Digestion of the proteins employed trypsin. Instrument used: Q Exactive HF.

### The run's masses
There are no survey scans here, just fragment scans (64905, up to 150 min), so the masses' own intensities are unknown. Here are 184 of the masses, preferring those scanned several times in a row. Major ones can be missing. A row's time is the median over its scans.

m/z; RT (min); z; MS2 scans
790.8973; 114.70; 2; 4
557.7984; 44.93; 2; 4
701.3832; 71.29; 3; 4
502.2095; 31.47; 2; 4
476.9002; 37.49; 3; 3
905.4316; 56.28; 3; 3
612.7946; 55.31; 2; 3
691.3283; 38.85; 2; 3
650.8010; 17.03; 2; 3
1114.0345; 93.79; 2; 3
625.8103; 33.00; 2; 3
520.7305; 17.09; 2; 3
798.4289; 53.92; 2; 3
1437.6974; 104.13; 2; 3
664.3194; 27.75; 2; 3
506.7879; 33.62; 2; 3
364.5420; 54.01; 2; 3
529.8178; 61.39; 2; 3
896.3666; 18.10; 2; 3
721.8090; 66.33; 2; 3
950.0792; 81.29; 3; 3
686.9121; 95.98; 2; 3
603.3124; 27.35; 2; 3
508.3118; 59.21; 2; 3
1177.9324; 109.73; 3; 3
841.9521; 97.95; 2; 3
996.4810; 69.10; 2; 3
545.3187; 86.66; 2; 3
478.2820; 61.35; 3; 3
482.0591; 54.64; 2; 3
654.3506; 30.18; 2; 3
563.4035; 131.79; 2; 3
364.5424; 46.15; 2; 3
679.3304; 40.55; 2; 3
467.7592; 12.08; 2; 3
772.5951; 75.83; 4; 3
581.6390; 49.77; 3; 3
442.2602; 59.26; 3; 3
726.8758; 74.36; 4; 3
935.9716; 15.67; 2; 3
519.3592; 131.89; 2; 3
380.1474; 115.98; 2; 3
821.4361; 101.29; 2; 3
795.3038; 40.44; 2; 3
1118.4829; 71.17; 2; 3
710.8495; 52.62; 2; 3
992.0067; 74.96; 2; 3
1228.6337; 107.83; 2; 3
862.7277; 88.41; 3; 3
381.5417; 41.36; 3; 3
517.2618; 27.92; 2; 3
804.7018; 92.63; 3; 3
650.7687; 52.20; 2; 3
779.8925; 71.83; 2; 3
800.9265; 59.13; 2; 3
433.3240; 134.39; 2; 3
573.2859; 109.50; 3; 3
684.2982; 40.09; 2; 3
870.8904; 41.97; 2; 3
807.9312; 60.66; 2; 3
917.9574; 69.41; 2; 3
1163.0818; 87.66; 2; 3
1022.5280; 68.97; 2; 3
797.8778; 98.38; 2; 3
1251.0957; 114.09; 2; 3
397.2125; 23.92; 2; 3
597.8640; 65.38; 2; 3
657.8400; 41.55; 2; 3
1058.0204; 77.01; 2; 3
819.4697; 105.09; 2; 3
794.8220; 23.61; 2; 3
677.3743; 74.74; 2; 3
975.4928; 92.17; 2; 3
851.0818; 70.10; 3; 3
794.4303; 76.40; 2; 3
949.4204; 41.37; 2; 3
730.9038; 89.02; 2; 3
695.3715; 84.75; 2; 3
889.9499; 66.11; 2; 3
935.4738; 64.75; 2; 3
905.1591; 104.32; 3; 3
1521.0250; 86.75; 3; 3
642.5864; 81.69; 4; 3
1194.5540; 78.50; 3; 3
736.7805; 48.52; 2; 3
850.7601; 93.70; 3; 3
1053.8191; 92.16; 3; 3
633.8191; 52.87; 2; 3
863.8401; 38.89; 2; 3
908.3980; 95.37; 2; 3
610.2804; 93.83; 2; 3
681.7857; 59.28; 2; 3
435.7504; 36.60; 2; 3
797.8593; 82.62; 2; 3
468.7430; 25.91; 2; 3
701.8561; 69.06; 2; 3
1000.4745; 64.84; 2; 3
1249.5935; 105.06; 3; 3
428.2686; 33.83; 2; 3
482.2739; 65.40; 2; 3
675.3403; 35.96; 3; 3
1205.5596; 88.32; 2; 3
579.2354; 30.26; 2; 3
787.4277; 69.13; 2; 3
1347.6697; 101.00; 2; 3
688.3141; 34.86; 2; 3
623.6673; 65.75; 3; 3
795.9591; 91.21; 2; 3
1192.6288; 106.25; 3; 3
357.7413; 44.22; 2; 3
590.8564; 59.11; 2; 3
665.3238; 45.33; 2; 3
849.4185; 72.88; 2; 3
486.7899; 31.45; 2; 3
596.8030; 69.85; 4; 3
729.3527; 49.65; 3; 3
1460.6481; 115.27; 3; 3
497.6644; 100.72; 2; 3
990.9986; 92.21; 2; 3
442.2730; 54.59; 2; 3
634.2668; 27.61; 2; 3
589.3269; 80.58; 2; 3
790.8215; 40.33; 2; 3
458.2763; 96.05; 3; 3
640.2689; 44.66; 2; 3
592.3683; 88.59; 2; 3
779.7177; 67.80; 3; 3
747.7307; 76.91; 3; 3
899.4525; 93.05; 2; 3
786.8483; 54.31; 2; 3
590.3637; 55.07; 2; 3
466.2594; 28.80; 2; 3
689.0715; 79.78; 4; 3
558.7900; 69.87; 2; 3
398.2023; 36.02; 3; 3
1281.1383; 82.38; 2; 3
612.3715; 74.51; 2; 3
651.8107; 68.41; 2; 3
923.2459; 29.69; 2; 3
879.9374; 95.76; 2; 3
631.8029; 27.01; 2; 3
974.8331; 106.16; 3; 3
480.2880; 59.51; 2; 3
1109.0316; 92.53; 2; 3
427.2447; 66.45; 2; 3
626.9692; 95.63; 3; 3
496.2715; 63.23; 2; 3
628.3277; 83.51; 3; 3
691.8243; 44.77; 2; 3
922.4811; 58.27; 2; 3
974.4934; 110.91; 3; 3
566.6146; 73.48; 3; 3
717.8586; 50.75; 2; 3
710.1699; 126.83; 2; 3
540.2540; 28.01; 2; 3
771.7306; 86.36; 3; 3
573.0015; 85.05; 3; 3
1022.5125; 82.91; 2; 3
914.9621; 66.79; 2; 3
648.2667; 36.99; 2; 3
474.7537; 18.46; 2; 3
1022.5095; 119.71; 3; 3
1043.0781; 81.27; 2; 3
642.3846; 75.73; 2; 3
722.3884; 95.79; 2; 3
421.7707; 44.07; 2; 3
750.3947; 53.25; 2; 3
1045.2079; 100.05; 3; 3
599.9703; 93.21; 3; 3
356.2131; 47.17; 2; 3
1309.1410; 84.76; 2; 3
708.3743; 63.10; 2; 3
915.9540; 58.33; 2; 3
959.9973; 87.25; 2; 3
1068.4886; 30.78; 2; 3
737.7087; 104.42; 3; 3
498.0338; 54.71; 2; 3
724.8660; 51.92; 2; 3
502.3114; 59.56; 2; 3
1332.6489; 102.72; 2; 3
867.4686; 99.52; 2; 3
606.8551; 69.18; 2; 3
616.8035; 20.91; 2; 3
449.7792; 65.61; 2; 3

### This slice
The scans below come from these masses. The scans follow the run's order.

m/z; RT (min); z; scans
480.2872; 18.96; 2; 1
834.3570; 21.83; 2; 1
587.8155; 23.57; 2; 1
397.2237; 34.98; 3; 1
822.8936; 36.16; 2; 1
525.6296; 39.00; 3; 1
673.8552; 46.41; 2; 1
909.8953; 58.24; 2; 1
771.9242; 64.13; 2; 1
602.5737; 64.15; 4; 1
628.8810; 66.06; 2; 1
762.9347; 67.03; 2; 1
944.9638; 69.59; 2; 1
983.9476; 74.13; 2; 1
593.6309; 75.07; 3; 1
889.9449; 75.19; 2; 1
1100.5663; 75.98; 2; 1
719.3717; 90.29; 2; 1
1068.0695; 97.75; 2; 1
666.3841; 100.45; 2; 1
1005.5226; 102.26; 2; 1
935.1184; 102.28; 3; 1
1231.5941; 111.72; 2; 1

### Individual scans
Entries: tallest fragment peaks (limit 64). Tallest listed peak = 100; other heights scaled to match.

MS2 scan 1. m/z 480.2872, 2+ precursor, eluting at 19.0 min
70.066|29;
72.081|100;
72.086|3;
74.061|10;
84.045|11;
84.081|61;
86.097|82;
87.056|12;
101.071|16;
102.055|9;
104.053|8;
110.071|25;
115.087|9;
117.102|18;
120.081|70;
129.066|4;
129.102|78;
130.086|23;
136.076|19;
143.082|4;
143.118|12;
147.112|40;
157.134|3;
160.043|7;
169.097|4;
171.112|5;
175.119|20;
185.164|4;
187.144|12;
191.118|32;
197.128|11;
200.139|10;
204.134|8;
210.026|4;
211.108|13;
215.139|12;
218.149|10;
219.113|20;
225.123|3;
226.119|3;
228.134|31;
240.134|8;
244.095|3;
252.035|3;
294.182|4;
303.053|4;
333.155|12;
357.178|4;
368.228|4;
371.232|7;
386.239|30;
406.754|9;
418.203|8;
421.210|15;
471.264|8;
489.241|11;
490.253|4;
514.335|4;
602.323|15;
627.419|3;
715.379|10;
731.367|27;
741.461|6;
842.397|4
Peptide call: FANLKPAAK - very strong
Ion assignments: imm. L/I at 86.097, y1-H2O at 129.102, imm. F at 120.081, imm. K-NH3 at 84.081, y1 at 147.112, a2 at 191.118, y4 at 386.239, imm. P at 70.066, y1-NH3 at 130.086, b2 at 219.113, imm. N at 87.056, b3 at 333.155, y2-H2O at 200.139, y2 at 218.149, y8 2+ at 406.754, int PAA at 240.134, y7 2+ at 371.232, y7 at 741.461, y5 at 514.335, y4-H2O at 368.228, y6 at 627.419

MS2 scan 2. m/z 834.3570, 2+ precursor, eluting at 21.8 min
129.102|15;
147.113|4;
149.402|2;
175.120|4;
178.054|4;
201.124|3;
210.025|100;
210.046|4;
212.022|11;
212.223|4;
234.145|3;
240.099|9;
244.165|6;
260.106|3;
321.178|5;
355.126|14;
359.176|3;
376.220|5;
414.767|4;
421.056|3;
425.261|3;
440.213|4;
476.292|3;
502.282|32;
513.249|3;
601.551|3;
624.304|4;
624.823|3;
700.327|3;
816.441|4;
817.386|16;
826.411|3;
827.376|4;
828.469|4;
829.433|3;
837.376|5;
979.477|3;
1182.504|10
Peptide call: EQDITEDHTYDSSK - strong
Ion assignments: y1-H2O at 129.102, b3-H2O at 355.126, y10 at 1182.504, b2-H2O at 240.099, y3 at 321.178, y7 at 837.376, y1 at 147.113, y6 at 700.327, y2 at 234.145

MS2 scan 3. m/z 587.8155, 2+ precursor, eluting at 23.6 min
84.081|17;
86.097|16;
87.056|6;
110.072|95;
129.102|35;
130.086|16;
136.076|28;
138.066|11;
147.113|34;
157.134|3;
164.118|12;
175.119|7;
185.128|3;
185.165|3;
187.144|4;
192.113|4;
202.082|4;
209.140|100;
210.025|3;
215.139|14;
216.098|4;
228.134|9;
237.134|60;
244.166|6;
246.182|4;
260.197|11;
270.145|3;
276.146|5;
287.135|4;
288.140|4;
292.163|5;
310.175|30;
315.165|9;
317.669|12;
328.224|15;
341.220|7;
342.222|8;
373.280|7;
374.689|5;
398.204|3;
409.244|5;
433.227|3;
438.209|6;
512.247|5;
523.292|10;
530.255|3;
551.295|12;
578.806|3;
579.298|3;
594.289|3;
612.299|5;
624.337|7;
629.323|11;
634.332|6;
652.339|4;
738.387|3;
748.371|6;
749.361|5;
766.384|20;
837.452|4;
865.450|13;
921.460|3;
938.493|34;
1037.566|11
Peptide call: HVSNITNVYK - very strong
Ion assignments: a2 at 209.140, imm. H at 110.072, b2 at 237.134, y1-H2O at 129.102, y8 at 938.493, y1 at 147.113, y2 at 310.175, imm. Y at 136.076, b7 at 766.384, imm. K-NH3 at 84.081, imm. L/I at 86.097, y1-NH3 at 130.086, int IT at 215.139, b8 at 865.450, b6-H2O 2+ at 317.669, b5 at 551.295, y9 at 1037.566, y4 at 523.292, int NI at 228.134, int SNI at 315.165, y5 at 624.337, b4 at 438.209, b7-H2O at 748.371, imm. N at 87.056, b6-H2O at 634.332, b7-H2O 2+ at 374.689, y3 at 409.244, y2-H2O at 292.163, b7-NH3 at 749.361, int SN at 202.082, int TN at 216.098, a8 at 837.452, int IT-CO at 187.144, b6 at 652.339, precursor-NH3 2+ at 579.298, b8 2+ at 433.227, y8-NH3 at 921.460, precursor-H2O 2+ at 578.806, a7 at 738.387

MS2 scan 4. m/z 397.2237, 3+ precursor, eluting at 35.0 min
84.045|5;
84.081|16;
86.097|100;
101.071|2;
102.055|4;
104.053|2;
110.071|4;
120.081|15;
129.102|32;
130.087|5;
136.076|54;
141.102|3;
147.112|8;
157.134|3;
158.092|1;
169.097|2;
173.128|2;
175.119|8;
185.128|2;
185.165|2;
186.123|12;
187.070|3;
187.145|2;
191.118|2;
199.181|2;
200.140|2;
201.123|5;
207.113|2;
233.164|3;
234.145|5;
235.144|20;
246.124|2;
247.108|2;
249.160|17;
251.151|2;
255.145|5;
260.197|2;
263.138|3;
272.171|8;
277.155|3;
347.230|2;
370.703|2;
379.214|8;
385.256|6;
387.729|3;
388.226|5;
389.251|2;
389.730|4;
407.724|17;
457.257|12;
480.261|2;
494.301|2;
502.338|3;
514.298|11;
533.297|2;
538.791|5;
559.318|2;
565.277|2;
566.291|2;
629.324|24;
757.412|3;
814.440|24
Peptide call: IYVGKDELPR - very strong
Ion assignments: imm. L/I at 86.097, imm. Y at 136.076, y7 at 814.440, y5 at 629.324, int YV-CO at 235.144, y7 2+ at 407.724, a2 at 249.160, imm. K-NH3 at 84.081, int GK at 186.123, y8 2+ at 457.257, y4 at 514.298, y6 2+ at 379.214, y1 at 175.119, y2 at 272.171, y3 at 385.256, y2-NH3 at 255.145, y9 2+ at 538.791, imm. E-H2O at 84.045, imm. E at 102.055, int YV at 263.138, b2 at 277.155, y6 at 757.412, y6-NH3 2+ at 370.703, y1-NH3 at 158.092

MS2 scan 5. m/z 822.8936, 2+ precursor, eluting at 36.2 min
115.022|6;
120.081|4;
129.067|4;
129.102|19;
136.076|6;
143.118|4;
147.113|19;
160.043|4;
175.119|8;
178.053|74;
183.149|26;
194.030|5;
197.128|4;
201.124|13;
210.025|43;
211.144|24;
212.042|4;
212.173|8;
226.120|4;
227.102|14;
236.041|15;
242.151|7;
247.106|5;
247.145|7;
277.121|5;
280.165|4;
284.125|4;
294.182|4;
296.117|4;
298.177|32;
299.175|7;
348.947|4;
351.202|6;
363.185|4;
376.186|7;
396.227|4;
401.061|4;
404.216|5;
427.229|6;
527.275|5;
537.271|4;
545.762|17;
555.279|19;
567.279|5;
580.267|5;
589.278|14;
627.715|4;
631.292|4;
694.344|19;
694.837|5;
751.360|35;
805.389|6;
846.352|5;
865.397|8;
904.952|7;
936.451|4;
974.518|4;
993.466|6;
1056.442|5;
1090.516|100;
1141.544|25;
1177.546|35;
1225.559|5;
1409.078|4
Peptide call: AGEPLSPGANPSYGAEK - very strong
Ion assignments: y11 at 1090.516, y7 at 751.360, y12 at 1177.546, int PLS at 298.177, b6 at 555.279, y1-H2O at 129.102, y1 at 147.113, y14 2+ at 694.344, y11 2+ at 545.762, y12 2+ at 589.278, y8 at 865.397, y10 at 993.466, imm. Y at 136.076, y4 at 404.216, y5 at 567.279, y12-H2O 2+ at 580.267, y9 at 936.451, int PGA at 226.120, int GEP at 284.125, b2 at 129.067, b6-H2O at 537.271, int PLS-H2O at 280.165

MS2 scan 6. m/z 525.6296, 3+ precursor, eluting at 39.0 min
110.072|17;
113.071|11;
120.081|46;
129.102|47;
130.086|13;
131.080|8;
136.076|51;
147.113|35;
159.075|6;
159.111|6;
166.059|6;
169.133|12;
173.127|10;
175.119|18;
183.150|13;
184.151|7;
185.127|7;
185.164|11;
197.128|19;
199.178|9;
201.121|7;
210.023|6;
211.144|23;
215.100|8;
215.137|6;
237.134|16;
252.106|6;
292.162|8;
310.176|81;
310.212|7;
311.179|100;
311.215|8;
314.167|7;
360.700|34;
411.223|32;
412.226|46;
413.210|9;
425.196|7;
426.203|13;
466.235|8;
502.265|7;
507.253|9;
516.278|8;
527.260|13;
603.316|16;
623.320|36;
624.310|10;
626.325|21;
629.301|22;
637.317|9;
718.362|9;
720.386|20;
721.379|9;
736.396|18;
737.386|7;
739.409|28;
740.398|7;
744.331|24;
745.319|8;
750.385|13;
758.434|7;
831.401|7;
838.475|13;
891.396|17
Peptide call: VHSVAEIVLVNHEK at M+1 - very strong
Ion assignments: y1-H2O at 129.102, b6 at 623.320, y1 at 147.113, y7-NH3 2+ at 411.223, y6 at 739.409, y5 at 626.325, b7 at 736.396, imm. H at 110.072, b2 at 237.134, y7 at 838.475, y1-NH3 at 130.086, y4 at 527.260, y3 at 413.210

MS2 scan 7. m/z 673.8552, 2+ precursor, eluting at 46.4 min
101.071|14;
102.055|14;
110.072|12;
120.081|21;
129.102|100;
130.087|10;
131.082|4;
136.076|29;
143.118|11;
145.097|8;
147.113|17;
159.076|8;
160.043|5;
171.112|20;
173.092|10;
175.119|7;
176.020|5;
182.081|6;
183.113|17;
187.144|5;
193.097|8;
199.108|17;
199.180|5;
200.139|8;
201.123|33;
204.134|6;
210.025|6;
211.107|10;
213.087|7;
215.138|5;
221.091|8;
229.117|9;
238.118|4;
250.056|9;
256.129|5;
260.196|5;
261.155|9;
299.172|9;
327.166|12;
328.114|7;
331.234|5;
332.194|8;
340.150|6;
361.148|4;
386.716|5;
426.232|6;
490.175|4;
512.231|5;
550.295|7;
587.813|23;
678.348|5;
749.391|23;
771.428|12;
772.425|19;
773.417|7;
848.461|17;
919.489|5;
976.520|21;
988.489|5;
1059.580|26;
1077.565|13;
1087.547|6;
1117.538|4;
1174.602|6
Peptide call: ATPTGAVAQFAAGGK - very strong
Ion assignments: y1-H2O at 129.102, y13 2+ at 587.813, y8 at 749.391, y11 at 976.520, imm. F at 120.081, y9 at 848.461, y1 at 147.113, imm. Q at 101.071, y12 at 1077.565, int PTGA at 327.166, y1-NH3 at 130.087, b2 at 173.092, y3 at 261.155, int VAQ at 299.172, a2 at 145.097, y4 at 332.194, y6 at 550.295, int PTGAV at 426.232, y2 at 204.134, int PTG at 256.129, y7 at 678.348, y10 at 919.489, int PTG-H2O at 238.118

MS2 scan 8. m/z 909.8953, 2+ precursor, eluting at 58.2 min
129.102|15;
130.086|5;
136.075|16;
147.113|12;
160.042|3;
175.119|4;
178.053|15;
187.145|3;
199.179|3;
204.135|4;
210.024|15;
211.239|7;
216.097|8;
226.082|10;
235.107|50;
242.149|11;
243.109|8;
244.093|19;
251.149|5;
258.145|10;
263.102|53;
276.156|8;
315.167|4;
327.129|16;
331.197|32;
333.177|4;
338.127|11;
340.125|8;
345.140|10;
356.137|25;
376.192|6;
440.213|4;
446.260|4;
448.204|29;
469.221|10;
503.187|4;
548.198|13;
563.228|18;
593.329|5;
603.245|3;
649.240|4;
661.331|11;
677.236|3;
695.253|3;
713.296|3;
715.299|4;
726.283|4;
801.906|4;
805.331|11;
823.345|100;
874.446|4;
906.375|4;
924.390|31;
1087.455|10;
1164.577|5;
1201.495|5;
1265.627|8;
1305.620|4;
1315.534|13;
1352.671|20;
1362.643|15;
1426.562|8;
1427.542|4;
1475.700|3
Peptide call: DFIQNNYTPYDGDEK - very strong
Ion assignments: y7 at 823.345, b2 at 263.102, a2 at 235.107, y8 at 924.390, y4 at 448.204, y5 at 563.228, imm. Y at 136.075, y1-H2O at 129.102, int PYDGD at 548.198, y11 at 1315.534, y1 at 147.113, y7-H2O at 805.331, int IQ at 242.149, y9 at 1087.455, y2-H2O at 258.145, y2 at 276.156, int QN at 243.109, y12-NH3 at 1426.562, b3 at 376.192, y10 at 1201.495, y1-NH3 at 130.086, b6-NH3 at 715.299, y8-H2O at 906.375, y6 at 726.283, y12-H2O 2+ at 713.296, int PYDGDE at 677.236

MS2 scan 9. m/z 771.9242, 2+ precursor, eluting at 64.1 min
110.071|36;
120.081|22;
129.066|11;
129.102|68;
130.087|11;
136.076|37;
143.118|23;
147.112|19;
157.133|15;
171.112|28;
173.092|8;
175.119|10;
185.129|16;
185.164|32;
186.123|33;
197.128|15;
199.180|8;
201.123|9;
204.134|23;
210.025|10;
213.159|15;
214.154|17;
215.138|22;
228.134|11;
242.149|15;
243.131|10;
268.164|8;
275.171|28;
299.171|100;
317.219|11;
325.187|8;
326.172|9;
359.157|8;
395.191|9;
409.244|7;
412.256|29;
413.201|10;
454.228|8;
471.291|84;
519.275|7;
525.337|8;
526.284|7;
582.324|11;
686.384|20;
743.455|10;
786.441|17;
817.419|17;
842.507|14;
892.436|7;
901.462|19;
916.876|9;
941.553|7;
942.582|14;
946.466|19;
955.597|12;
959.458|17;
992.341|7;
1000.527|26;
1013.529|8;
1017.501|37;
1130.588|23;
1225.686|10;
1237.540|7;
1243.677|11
Peptide call: AVQILAEMSQPVAGK at M+1 - very strong
Ion assignments: b3 at 299.171, y5 at 471.291, y1-H2O at 129.102, y10 at 1017.501, y2-H2O at 186.123, b4 at 412.256, b2 at 171.112, y3 at 275.171, y2 at 204.134, a2 at 143.118, y11 at 1130.588, y7 at 686.384, y9 at 946.466, y1 at 147.112, y8 at 817.419, int QI-CO at 214.154, int LA at 185.129, int LA-CO at 157.133, int QI at 242.149, int PV at 197.128, y12 at 1243.677, int AG at 129.066, y6-NH3 at 582.324, int VQ at 228.134, y1-NH3 at 130.087, b5 at 525.337, int PVA at 268.164, int QPV at 325.187

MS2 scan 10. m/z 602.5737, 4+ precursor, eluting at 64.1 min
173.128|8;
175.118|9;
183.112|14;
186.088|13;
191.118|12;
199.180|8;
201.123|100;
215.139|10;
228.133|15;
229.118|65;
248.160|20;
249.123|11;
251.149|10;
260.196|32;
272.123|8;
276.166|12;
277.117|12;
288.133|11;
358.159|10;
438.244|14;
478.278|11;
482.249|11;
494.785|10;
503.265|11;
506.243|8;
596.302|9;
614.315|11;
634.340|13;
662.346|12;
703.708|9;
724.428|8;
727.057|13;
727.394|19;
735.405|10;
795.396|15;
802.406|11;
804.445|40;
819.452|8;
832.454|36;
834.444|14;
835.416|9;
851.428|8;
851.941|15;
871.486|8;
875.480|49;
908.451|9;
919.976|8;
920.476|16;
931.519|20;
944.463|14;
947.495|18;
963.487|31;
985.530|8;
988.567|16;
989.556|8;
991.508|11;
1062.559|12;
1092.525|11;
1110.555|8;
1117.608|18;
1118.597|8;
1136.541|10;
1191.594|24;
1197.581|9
Peptide call: VEAGVLHLNEEVEIAGLKEETK - very strong
Ion assignments: a2 at 201.123, b2 at 229.118, y8 at 875.480, y7 at 804.445, b11 at 1191.594, y2 at 248.160, y20 3+ iso1 at 727.394, y10 at 1117.608, y9 at 988.567, y16 2+ iso1 at 920.476, int LN at 228.133, y8 2+ at 438.244, y5 at 634.340, y20 3+ at 727.057, b10 at 1062.559, int LHLN at 478.278, int EEV at 358.159, y9 2+ at 494.785, int LH at 251.149, b11 2+ at 596.302, y16 2+ at 919.976, y4 at 506.243

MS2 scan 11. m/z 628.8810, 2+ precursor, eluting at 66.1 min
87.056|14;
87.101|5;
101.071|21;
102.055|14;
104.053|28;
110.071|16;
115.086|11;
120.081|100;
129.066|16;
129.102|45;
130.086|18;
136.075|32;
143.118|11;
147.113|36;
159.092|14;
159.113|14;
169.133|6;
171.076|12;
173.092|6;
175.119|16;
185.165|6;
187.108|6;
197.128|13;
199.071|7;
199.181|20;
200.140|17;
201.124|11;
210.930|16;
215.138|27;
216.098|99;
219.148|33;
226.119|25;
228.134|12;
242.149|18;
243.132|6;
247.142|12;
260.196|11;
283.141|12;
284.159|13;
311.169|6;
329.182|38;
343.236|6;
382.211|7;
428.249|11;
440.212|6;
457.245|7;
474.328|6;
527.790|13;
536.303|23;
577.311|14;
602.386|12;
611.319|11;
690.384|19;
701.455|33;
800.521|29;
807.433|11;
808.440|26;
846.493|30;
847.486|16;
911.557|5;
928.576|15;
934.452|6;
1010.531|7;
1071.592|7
Peptide call: TNLQVVQTILK - very strong
Ion assignments: b2 at 216.098, y1-H2O at 129.102, b3 at 329.182, y1 at 147.113, y6 at 701.455, y7 at 800.521, imm. Q at 101.071, y1-NH3 at 130.086, y8 at 928.576, imm. N at 87.056, y5 at 602.386, y2 at 260.196, int VVQT at 428.249, b4 at 457.245, b2-NH3 at 199.071, y4 at 474.328, b4-NH3 at 440.212, b3-H2O at 311.169, y8-NH3 at 911.557

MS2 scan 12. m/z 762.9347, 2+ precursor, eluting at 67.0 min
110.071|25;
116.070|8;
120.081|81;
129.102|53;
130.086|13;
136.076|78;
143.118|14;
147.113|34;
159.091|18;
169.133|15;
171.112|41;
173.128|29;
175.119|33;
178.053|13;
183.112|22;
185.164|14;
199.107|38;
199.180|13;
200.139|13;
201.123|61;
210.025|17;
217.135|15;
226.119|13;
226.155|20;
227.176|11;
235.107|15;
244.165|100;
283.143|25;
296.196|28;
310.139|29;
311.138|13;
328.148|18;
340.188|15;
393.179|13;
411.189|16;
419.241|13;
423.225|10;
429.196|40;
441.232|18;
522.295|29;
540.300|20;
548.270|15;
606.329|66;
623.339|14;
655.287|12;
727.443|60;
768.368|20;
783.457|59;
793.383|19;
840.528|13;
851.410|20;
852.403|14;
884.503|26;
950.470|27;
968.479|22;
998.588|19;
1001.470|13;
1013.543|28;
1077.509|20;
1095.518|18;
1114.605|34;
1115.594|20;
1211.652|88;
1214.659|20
Peptide call: ISIPTETPEITVPK - strong
Ion assignments: y2 at 244.165, y11 at 1211.652, y11 2+ at 606.329, b2 at 201.123, y7 at 783.457, y1-H2O at 129.102, int PTET at 429.196, y10 at 1114.605, y1 at 147.113, a2 at 173.128, int PTE-H2O at 310.139, b3-H2O at 296.196, y9 at 1013.543, b9-H2O at 950.470, y8 at 884.503, b2-H2O at 183.112, b9 at 968.479, y2-H2O at 226.155, int PEITV at 540.300, int PTE at 328.148, int IPTE at 441.232, int PEI at 340.188, b6-H2O at 623.339, y1-NH3 at 130.086

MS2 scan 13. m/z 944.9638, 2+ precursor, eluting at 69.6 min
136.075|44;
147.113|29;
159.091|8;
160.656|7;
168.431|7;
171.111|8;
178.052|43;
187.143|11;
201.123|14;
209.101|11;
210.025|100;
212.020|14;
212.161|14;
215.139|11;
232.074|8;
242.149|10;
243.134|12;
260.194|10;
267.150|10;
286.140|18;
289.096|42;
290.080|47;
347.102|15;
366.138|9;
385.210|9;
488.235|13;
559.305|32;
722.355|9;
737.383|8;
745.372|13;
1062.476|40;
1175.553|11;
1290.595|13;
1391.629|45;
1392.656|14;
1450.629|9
Peptide call: VGVEITDLGMEGEPESVK - strong
Ion assignments: y13 at 1391.629, y10 at 1062.476, y5 at 559.305, y1 at 147.113, int GVE at 286.140, y12 at 1290.595, y7 at 745.372, y11 at 1175.553, b4 at 385.210

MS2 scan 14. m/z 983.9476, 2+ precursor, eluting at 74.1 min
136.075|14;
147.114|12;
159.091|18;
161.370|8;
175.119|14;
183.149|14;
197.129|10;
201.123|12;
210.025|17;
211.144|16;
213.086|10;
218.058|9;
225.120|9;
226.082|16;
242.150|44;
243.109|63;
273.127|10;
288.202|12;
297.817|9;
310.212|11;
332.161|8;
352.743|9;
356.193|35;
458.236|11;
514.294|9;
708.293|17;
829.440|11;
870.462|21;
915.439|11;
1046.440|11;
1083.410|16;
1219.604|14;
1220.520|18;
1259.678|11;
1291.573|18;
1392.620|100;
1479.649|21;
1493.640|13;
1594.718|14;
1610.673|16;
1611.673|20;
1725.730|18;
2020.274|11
Peptide call: IQMTTPLVEMDGDEMTR - strong
Ion assignments: y12 at 1392.620, b2 at 242.150, y15 at 1725.730, y6 at 708.293, y9 at 1083.410, y14 at 1594.718, y1 at 175.119, y13 at 1493.640, int PLV at 310.212, b2-NH3 at 225.120

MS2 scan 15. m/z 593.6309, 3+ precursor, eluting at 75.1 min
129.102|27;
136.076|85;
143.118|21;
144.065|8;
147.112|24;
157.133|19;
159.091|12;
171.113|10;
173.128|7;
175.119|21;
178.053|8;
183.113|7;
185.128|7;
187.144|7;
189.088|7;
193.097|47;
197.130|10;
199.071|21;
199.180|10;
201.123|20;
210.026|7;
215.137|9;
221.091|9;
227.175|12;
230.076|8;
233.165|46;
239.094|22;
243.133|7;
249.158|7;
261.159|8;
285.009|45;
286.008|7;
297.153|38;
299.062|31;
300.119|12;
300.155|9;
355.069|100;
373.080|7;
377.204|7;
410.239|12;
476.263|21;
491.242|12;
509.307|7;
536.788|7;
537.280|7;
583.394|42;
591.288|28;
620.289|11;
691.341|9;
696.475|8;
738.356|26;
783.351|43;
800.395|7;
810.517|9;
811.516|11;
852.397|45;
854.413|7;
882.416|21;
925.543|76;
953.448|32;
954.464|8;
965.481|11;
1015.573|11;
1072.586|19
Peptide call: DTTPAQIVAVYENTEK - strong
Ion assignments: imm. Y at 136.076, y6 at 783.351, int PAQ at 297.153, y8 at 953.448, y1-H2O at 129.102, y1 at 147.112, y7 at 882.416, b2-H2O at 199.071, int PAQI at 410.239, b3-H2O at 300.119, y4 at 491.242, y5 at 620.289, int TTP at 300.155, y3 at 377.204, int PAQIV at 509.307, a2 at 189.088

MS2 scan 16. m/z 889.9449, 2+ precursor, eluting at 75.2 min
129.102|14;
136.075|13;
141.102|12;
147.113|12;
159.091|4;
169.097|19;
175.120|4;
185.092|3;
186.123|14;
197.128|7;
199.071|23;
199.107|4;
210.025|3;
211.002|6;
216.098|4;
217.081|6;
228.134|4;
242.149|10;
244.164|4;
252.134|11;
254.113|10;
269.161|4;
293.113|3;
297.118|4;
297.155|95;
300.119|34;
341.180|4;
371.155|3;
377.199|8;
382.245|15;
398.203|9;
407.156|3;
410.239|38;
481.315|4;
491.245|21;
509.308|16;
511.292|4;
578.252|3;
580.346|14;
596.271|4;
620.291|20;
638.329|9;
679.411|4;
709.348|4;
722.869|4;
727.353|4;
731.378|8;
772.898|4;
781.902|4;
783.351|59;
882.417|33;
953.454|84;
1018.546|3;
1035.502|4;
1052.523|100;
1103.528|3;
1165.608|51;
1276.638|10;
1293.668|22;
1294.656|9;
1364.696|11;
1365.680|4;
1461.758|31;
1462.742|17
Same neutral mass as scan 15, at another charge and at about the same time. Shared peaks include scan 15's y1, y3, y4, y5, y6, y7 and y8.
Peptide call: DTTPAQIVAVYENTEK - very strong
Ion assignments: y9 at 1052.523, int PAQ at 297.155, y8 at 953.454, y6 at 783.351, y10 at 1165.608, int PAQI at 410.239, b3-H2O at 300.119, y7 at 882.417, y13 at 1461.758, b2-H2O at 199.071, y11 at 1293.668, y4 at 491.245, y5 at 620.291, int PA at 169.097, int PAQIV at 509.308, y1-H2O at 129.102, int PAQIVA at 580.346, imm. Y at 136.075, y1 at 147.113, int PA-CO at 141.102, y12 at 1364.696, y11-NH3 at 1276.638, int QI at 242.149, y11-H2O 2+ at 638.329, int TPAQ at 398.203, y13 2+ at 731.378, y3 at 377.199, b2 at 217.081, b7-H2O at 709.348, int TP at 199.107, y14 2+ at 781.902, y9-NH3 at 1035.502, y13-NH3 2+ at 722.869, y14-H2O 2+ at 772.898, int NT at 216.098, b6-H2O at 596.271, b7 at 727.353, int YEN at 407.156, int YE at 293.113

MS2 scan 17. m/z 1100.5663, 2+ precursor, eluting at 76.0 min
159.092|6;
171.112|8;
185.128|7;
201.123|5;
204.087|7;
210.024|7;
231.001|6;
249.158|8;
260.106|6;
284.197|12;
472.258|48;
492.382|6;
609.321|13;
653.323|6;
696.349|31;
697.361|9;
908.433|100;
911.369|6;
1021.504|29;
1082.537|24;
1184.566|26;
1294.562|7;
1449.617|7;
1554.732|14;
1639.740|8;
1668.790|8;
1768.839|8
Peptide call: GIIFTGGPNSAYLPDSPTYTK at M+1 - weak; alternatively GIIFTGGPN[Deamidated]SAYLPDSPTYTK - very weak
The extra dalton could be deamidation or an isotope peak.
Ion assignments (top candidate): y8 at 908.433, y6 at 696.349, y9 at 1021.504, y10 at 1184.566, y5 at 609.321, b3 at 284.197, b2 at 171.112, y17 at 1768.839

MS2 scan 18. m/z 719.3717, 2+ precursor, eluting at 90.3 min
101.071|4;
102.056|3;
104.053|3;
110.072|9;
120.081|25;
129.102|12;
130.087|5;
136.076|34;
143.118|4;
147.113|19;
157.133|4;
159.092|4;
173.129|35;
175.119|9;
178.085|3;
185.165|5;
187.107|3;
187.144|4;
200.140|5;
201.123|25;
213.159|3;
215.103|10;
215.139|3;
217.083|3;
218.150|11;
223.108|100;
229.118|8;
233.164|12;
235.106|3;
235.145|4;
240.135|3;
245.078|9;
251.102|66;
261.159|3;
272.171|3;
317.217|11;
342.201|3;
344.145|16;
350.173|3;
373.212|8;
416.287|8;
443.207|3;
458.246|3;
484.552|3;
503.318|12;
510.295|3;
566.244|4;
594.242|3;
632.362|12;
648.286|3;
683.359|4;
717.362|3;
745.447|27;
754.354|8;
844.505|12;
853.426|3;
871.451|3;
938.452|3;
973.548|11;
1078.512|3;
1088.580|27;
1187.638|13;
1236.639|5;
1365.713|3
Peptide call: SYVDEVIESVVAK - strong
Ion assignments: a2 at 223.108, b2 at 251.102, imm. Y at 136.076, y10 at 1088.580, y7 at 745.447, y2-NH3 at 201.123, y1 at 147.113, int VDE at 344.145, y11 at 1187.638, y1-H2O at 129.102, y8 at 844.505, y5 at 503.318, y6 at 632.362, y2 at 218.150, y9 at 973.548, y3 at 317.217, int VD at 215.103, int DE at 245.078, y4 at 416.287, int EV at 229.118, y1-NH3 at 130.087, y2-H2O at 200.140, int VI-CO at 185.165, a5 at 566.244, b3 at 350.173, int VI at 213.159, int SV at 187.107, int EVI at 342.201, int ES at 217.083, b5 at 594.242, imm. E at 102.056

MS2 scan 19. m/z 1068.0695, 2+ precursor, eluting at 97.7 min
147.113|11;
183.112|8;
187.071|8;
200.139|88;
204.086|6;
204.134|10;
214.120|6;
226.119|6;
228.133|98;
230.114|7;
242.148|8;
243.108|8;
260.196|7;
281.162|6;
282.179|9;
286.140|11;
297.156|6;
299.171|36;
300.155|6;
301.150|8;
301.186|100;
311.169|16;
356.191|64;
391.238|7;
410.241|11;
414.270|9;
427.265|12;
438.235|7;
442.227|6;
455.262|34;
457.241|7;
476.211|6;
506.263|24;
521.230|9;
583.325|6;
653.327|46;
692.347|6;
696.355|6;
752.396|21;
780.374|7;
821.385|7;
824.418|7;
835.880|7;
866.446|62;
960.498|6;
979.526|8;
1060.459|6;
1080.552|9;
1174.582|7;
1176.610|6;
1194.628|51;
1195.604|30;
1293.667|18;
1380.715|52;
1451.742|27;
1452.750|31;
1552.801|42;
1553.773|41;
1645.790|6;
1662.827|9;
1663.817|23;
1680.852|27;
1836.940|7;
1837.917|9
Peptide call: NIAGVQTASVNTINVFDMLK - strong
Ion assignments: b2 at 228.133, a2 at 200.139, b4 at 356.191, y7 at 866.446, y12 at 1380.715, y10 at 1194.628, y5 at 653.327, y14 at 1552.801, b3 at 299.171, b5 at 455.262, y13 iso1 at 1452.750, y13 at 1451.742, y15 at 1680.852, y4 at 506.263, y15-NH3 at 1663.817, y6 at 752.396, y11 at 1293.667, a5 at 427.265, y1 at 147.113, y15-H2O at 1662.827, int QTA at 301.150, y8 at 979.526, int IAG at 242.148, y2 at 260.196, y3 at 391.238, y17 at 1836.940, b9-H2O at 824.418, b5-NH3 at 438.235, int QT at 230.114, int VN at 214.120, y10-H2O at 1176.610, int NVFD at 476.211, b6 at 583.325, b3-H2O at 281.162

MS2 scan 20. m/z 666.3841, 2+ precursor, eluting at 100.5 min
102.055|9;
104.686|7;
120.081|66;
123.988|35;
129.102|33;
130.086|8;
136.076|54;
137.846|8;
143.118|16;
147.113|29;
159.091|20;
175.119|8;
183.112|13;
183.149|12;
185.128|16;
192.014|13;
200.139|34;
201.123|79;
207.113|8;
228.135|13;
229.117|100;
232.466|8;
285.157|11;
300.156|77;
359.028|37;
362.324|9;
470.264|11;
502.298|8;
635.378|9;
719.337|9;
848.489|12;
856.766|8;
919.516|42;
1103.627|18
Peptide call: VEALANVLDFLK - strong
Ion assignments: b2 at 229.117, a2 at 201.123, b3 at 300.156, imm. F at 120.081, y8 at 919.516, y1-H2O at 129.102, y1 at 147.113, y10 at 1103.627, int AL at 185.128, y7 at 848.489, int ANV at 285.157, imm. E at 102.055, y5 at 635.378, y1-NH3 at 130.086

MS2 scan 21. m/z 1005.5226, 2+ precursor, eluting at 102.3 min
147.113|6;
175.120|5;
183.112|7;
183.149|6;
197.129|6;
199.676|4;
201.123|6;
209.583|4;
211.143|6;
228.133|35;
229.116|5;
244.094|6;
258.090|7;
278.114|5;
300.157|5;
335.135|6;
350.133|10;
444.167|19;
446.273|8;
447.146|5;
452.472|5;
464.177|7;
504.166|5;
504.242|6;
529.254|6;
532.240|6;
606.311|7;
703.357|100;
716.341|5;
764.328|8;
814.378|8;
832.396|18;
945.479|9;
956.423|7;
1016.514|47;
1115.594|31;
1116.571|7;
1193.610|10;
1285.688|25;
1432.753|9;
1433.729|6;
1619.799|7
Peptide call: INYGEFGLVALEPC[Carbamidomethyl]WIK at M+1 - very strong
Ion assignments: y5 at 703.357, y8 at 1016.514, b2 at 228.133, y9 at 1115.594, y11 at 1285.688, int PC[Carbamidomethyl]W at 444.167, y6 at 832.396, int YGE at 350.133, y12 at 1432.753, y7 at 945.479, y6-H2O at 814.378, b7-NH3 at 764.328, y3 at 446.273, int NYGE at 464.177, int PC[Carbamidomethyl] at 258.090, y1 at 147.113, int NYG at 335.135

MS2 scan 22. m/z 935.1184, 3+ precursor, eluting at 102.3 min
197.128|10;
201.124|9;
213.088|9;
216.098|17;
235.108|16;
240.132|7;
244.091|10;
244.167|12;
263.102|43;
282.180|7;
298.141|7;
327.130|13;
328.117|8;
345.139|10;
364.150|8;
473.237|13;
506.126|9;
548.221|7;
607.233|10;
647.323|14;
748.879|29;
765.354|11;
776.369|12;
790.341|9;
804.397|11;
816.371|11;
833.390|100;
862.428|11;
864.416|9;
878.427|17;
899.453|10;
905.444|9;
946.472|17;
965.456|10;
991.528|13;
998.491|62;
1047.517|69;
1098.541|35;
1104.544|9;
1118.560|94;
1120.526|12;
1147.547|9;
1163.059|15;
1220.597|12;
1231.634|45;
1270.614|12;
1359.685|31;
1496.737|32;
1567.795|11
Peptide call: FDTNETVGEELAHQIATIGENMNIR at M+1 - very strong
Ion assignments: y7 at 833.390, y10 at 1118.560, y9 at 1047.517, y18 2+ at 998.491, y11 at 1231.634, b2 at 263.102, y20 2+ at 1098.541, y13 at 1496.737, y12 at 1359.685, y13 2+ at 748.879, int TN at 216.098, y8 at 946.472, b16 2+ at 878.427, a2 at 235.108, y21 2+ at 1163.059, y5 at 647.323, int TNE-H2O at 327.130, y23 2+ at 1270.614, y6 at 776.369, y7-NH3 at 816.371, y14 at 1567.795, int NE at 244.091, int TNE at 345.139, b5 at 607.233, int TV at 201.124, y16 2+ at 905.444, b3 at 364.150

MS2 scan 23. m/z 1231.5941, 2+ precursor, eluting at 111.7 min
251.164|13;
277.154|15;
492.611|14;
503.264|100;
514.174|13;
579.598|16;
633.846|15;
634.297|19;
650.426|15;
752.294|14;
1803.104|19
Peptide call: LYIENVIDEFSEDFIMPC[Carbamidomethyl]VK at M+1 - weak
Ion assignments: y4 at 503.264, y5 at 634.297, b2 at 277.154

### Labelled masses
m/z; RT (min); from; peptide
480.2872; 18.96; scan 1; FANLKPAAK
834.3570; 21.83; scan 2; EQDITEDHTYDSSK
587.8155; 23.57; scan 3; HVSNITNVYK
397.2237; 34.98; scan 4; IYVGKDELPR
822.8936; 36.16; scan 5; AGEPLSPGANPSYGAEK
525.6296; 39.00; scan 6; VHSVAEIVLVNHEK at M+1
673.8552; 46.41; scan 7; ATPTGAVAQFAAGGK
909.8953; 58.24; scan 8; DFIQNNYTPYDGDEK
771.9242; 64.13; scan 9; AVQILAEMSQPVAGK at M+1
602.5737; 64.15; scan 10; VEAGVLHLNEEVEIAGLKEETK
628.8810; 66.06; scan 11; TNLQVVQTILK
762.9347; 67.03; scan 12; ISIPTETPEITVPK
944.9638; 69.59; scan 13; VGVEITDLGMEGEPESVK
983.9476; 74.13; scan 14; IQMTTPLVEMDGDEMTR
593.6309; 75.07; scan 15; DTTPAQIVAVYENTEK
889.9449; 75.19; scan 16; DTTPAQIVAVYENTEK
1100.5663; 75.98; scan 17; GIIFTGGPNSAYLPDSPTYTK at M+1 (uncertain)
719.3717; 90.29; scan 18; SYVDEVIESVVAK
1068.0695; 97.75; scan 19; NIAGVQTASVNTINVFDMLK
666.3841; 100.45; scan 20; VEALANVLDFLK
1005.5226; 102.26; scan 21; INYGEFGLVALEPC[Carbamidomethyl]WIK at M+1
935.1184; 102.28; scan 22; FDTNETVGEELAHQIATIGENMNIR at M+1
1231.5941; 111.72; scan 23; LYIENVIDEFSEDFIMPC[Carbamidomethyl]VK at M+1 (uncertain)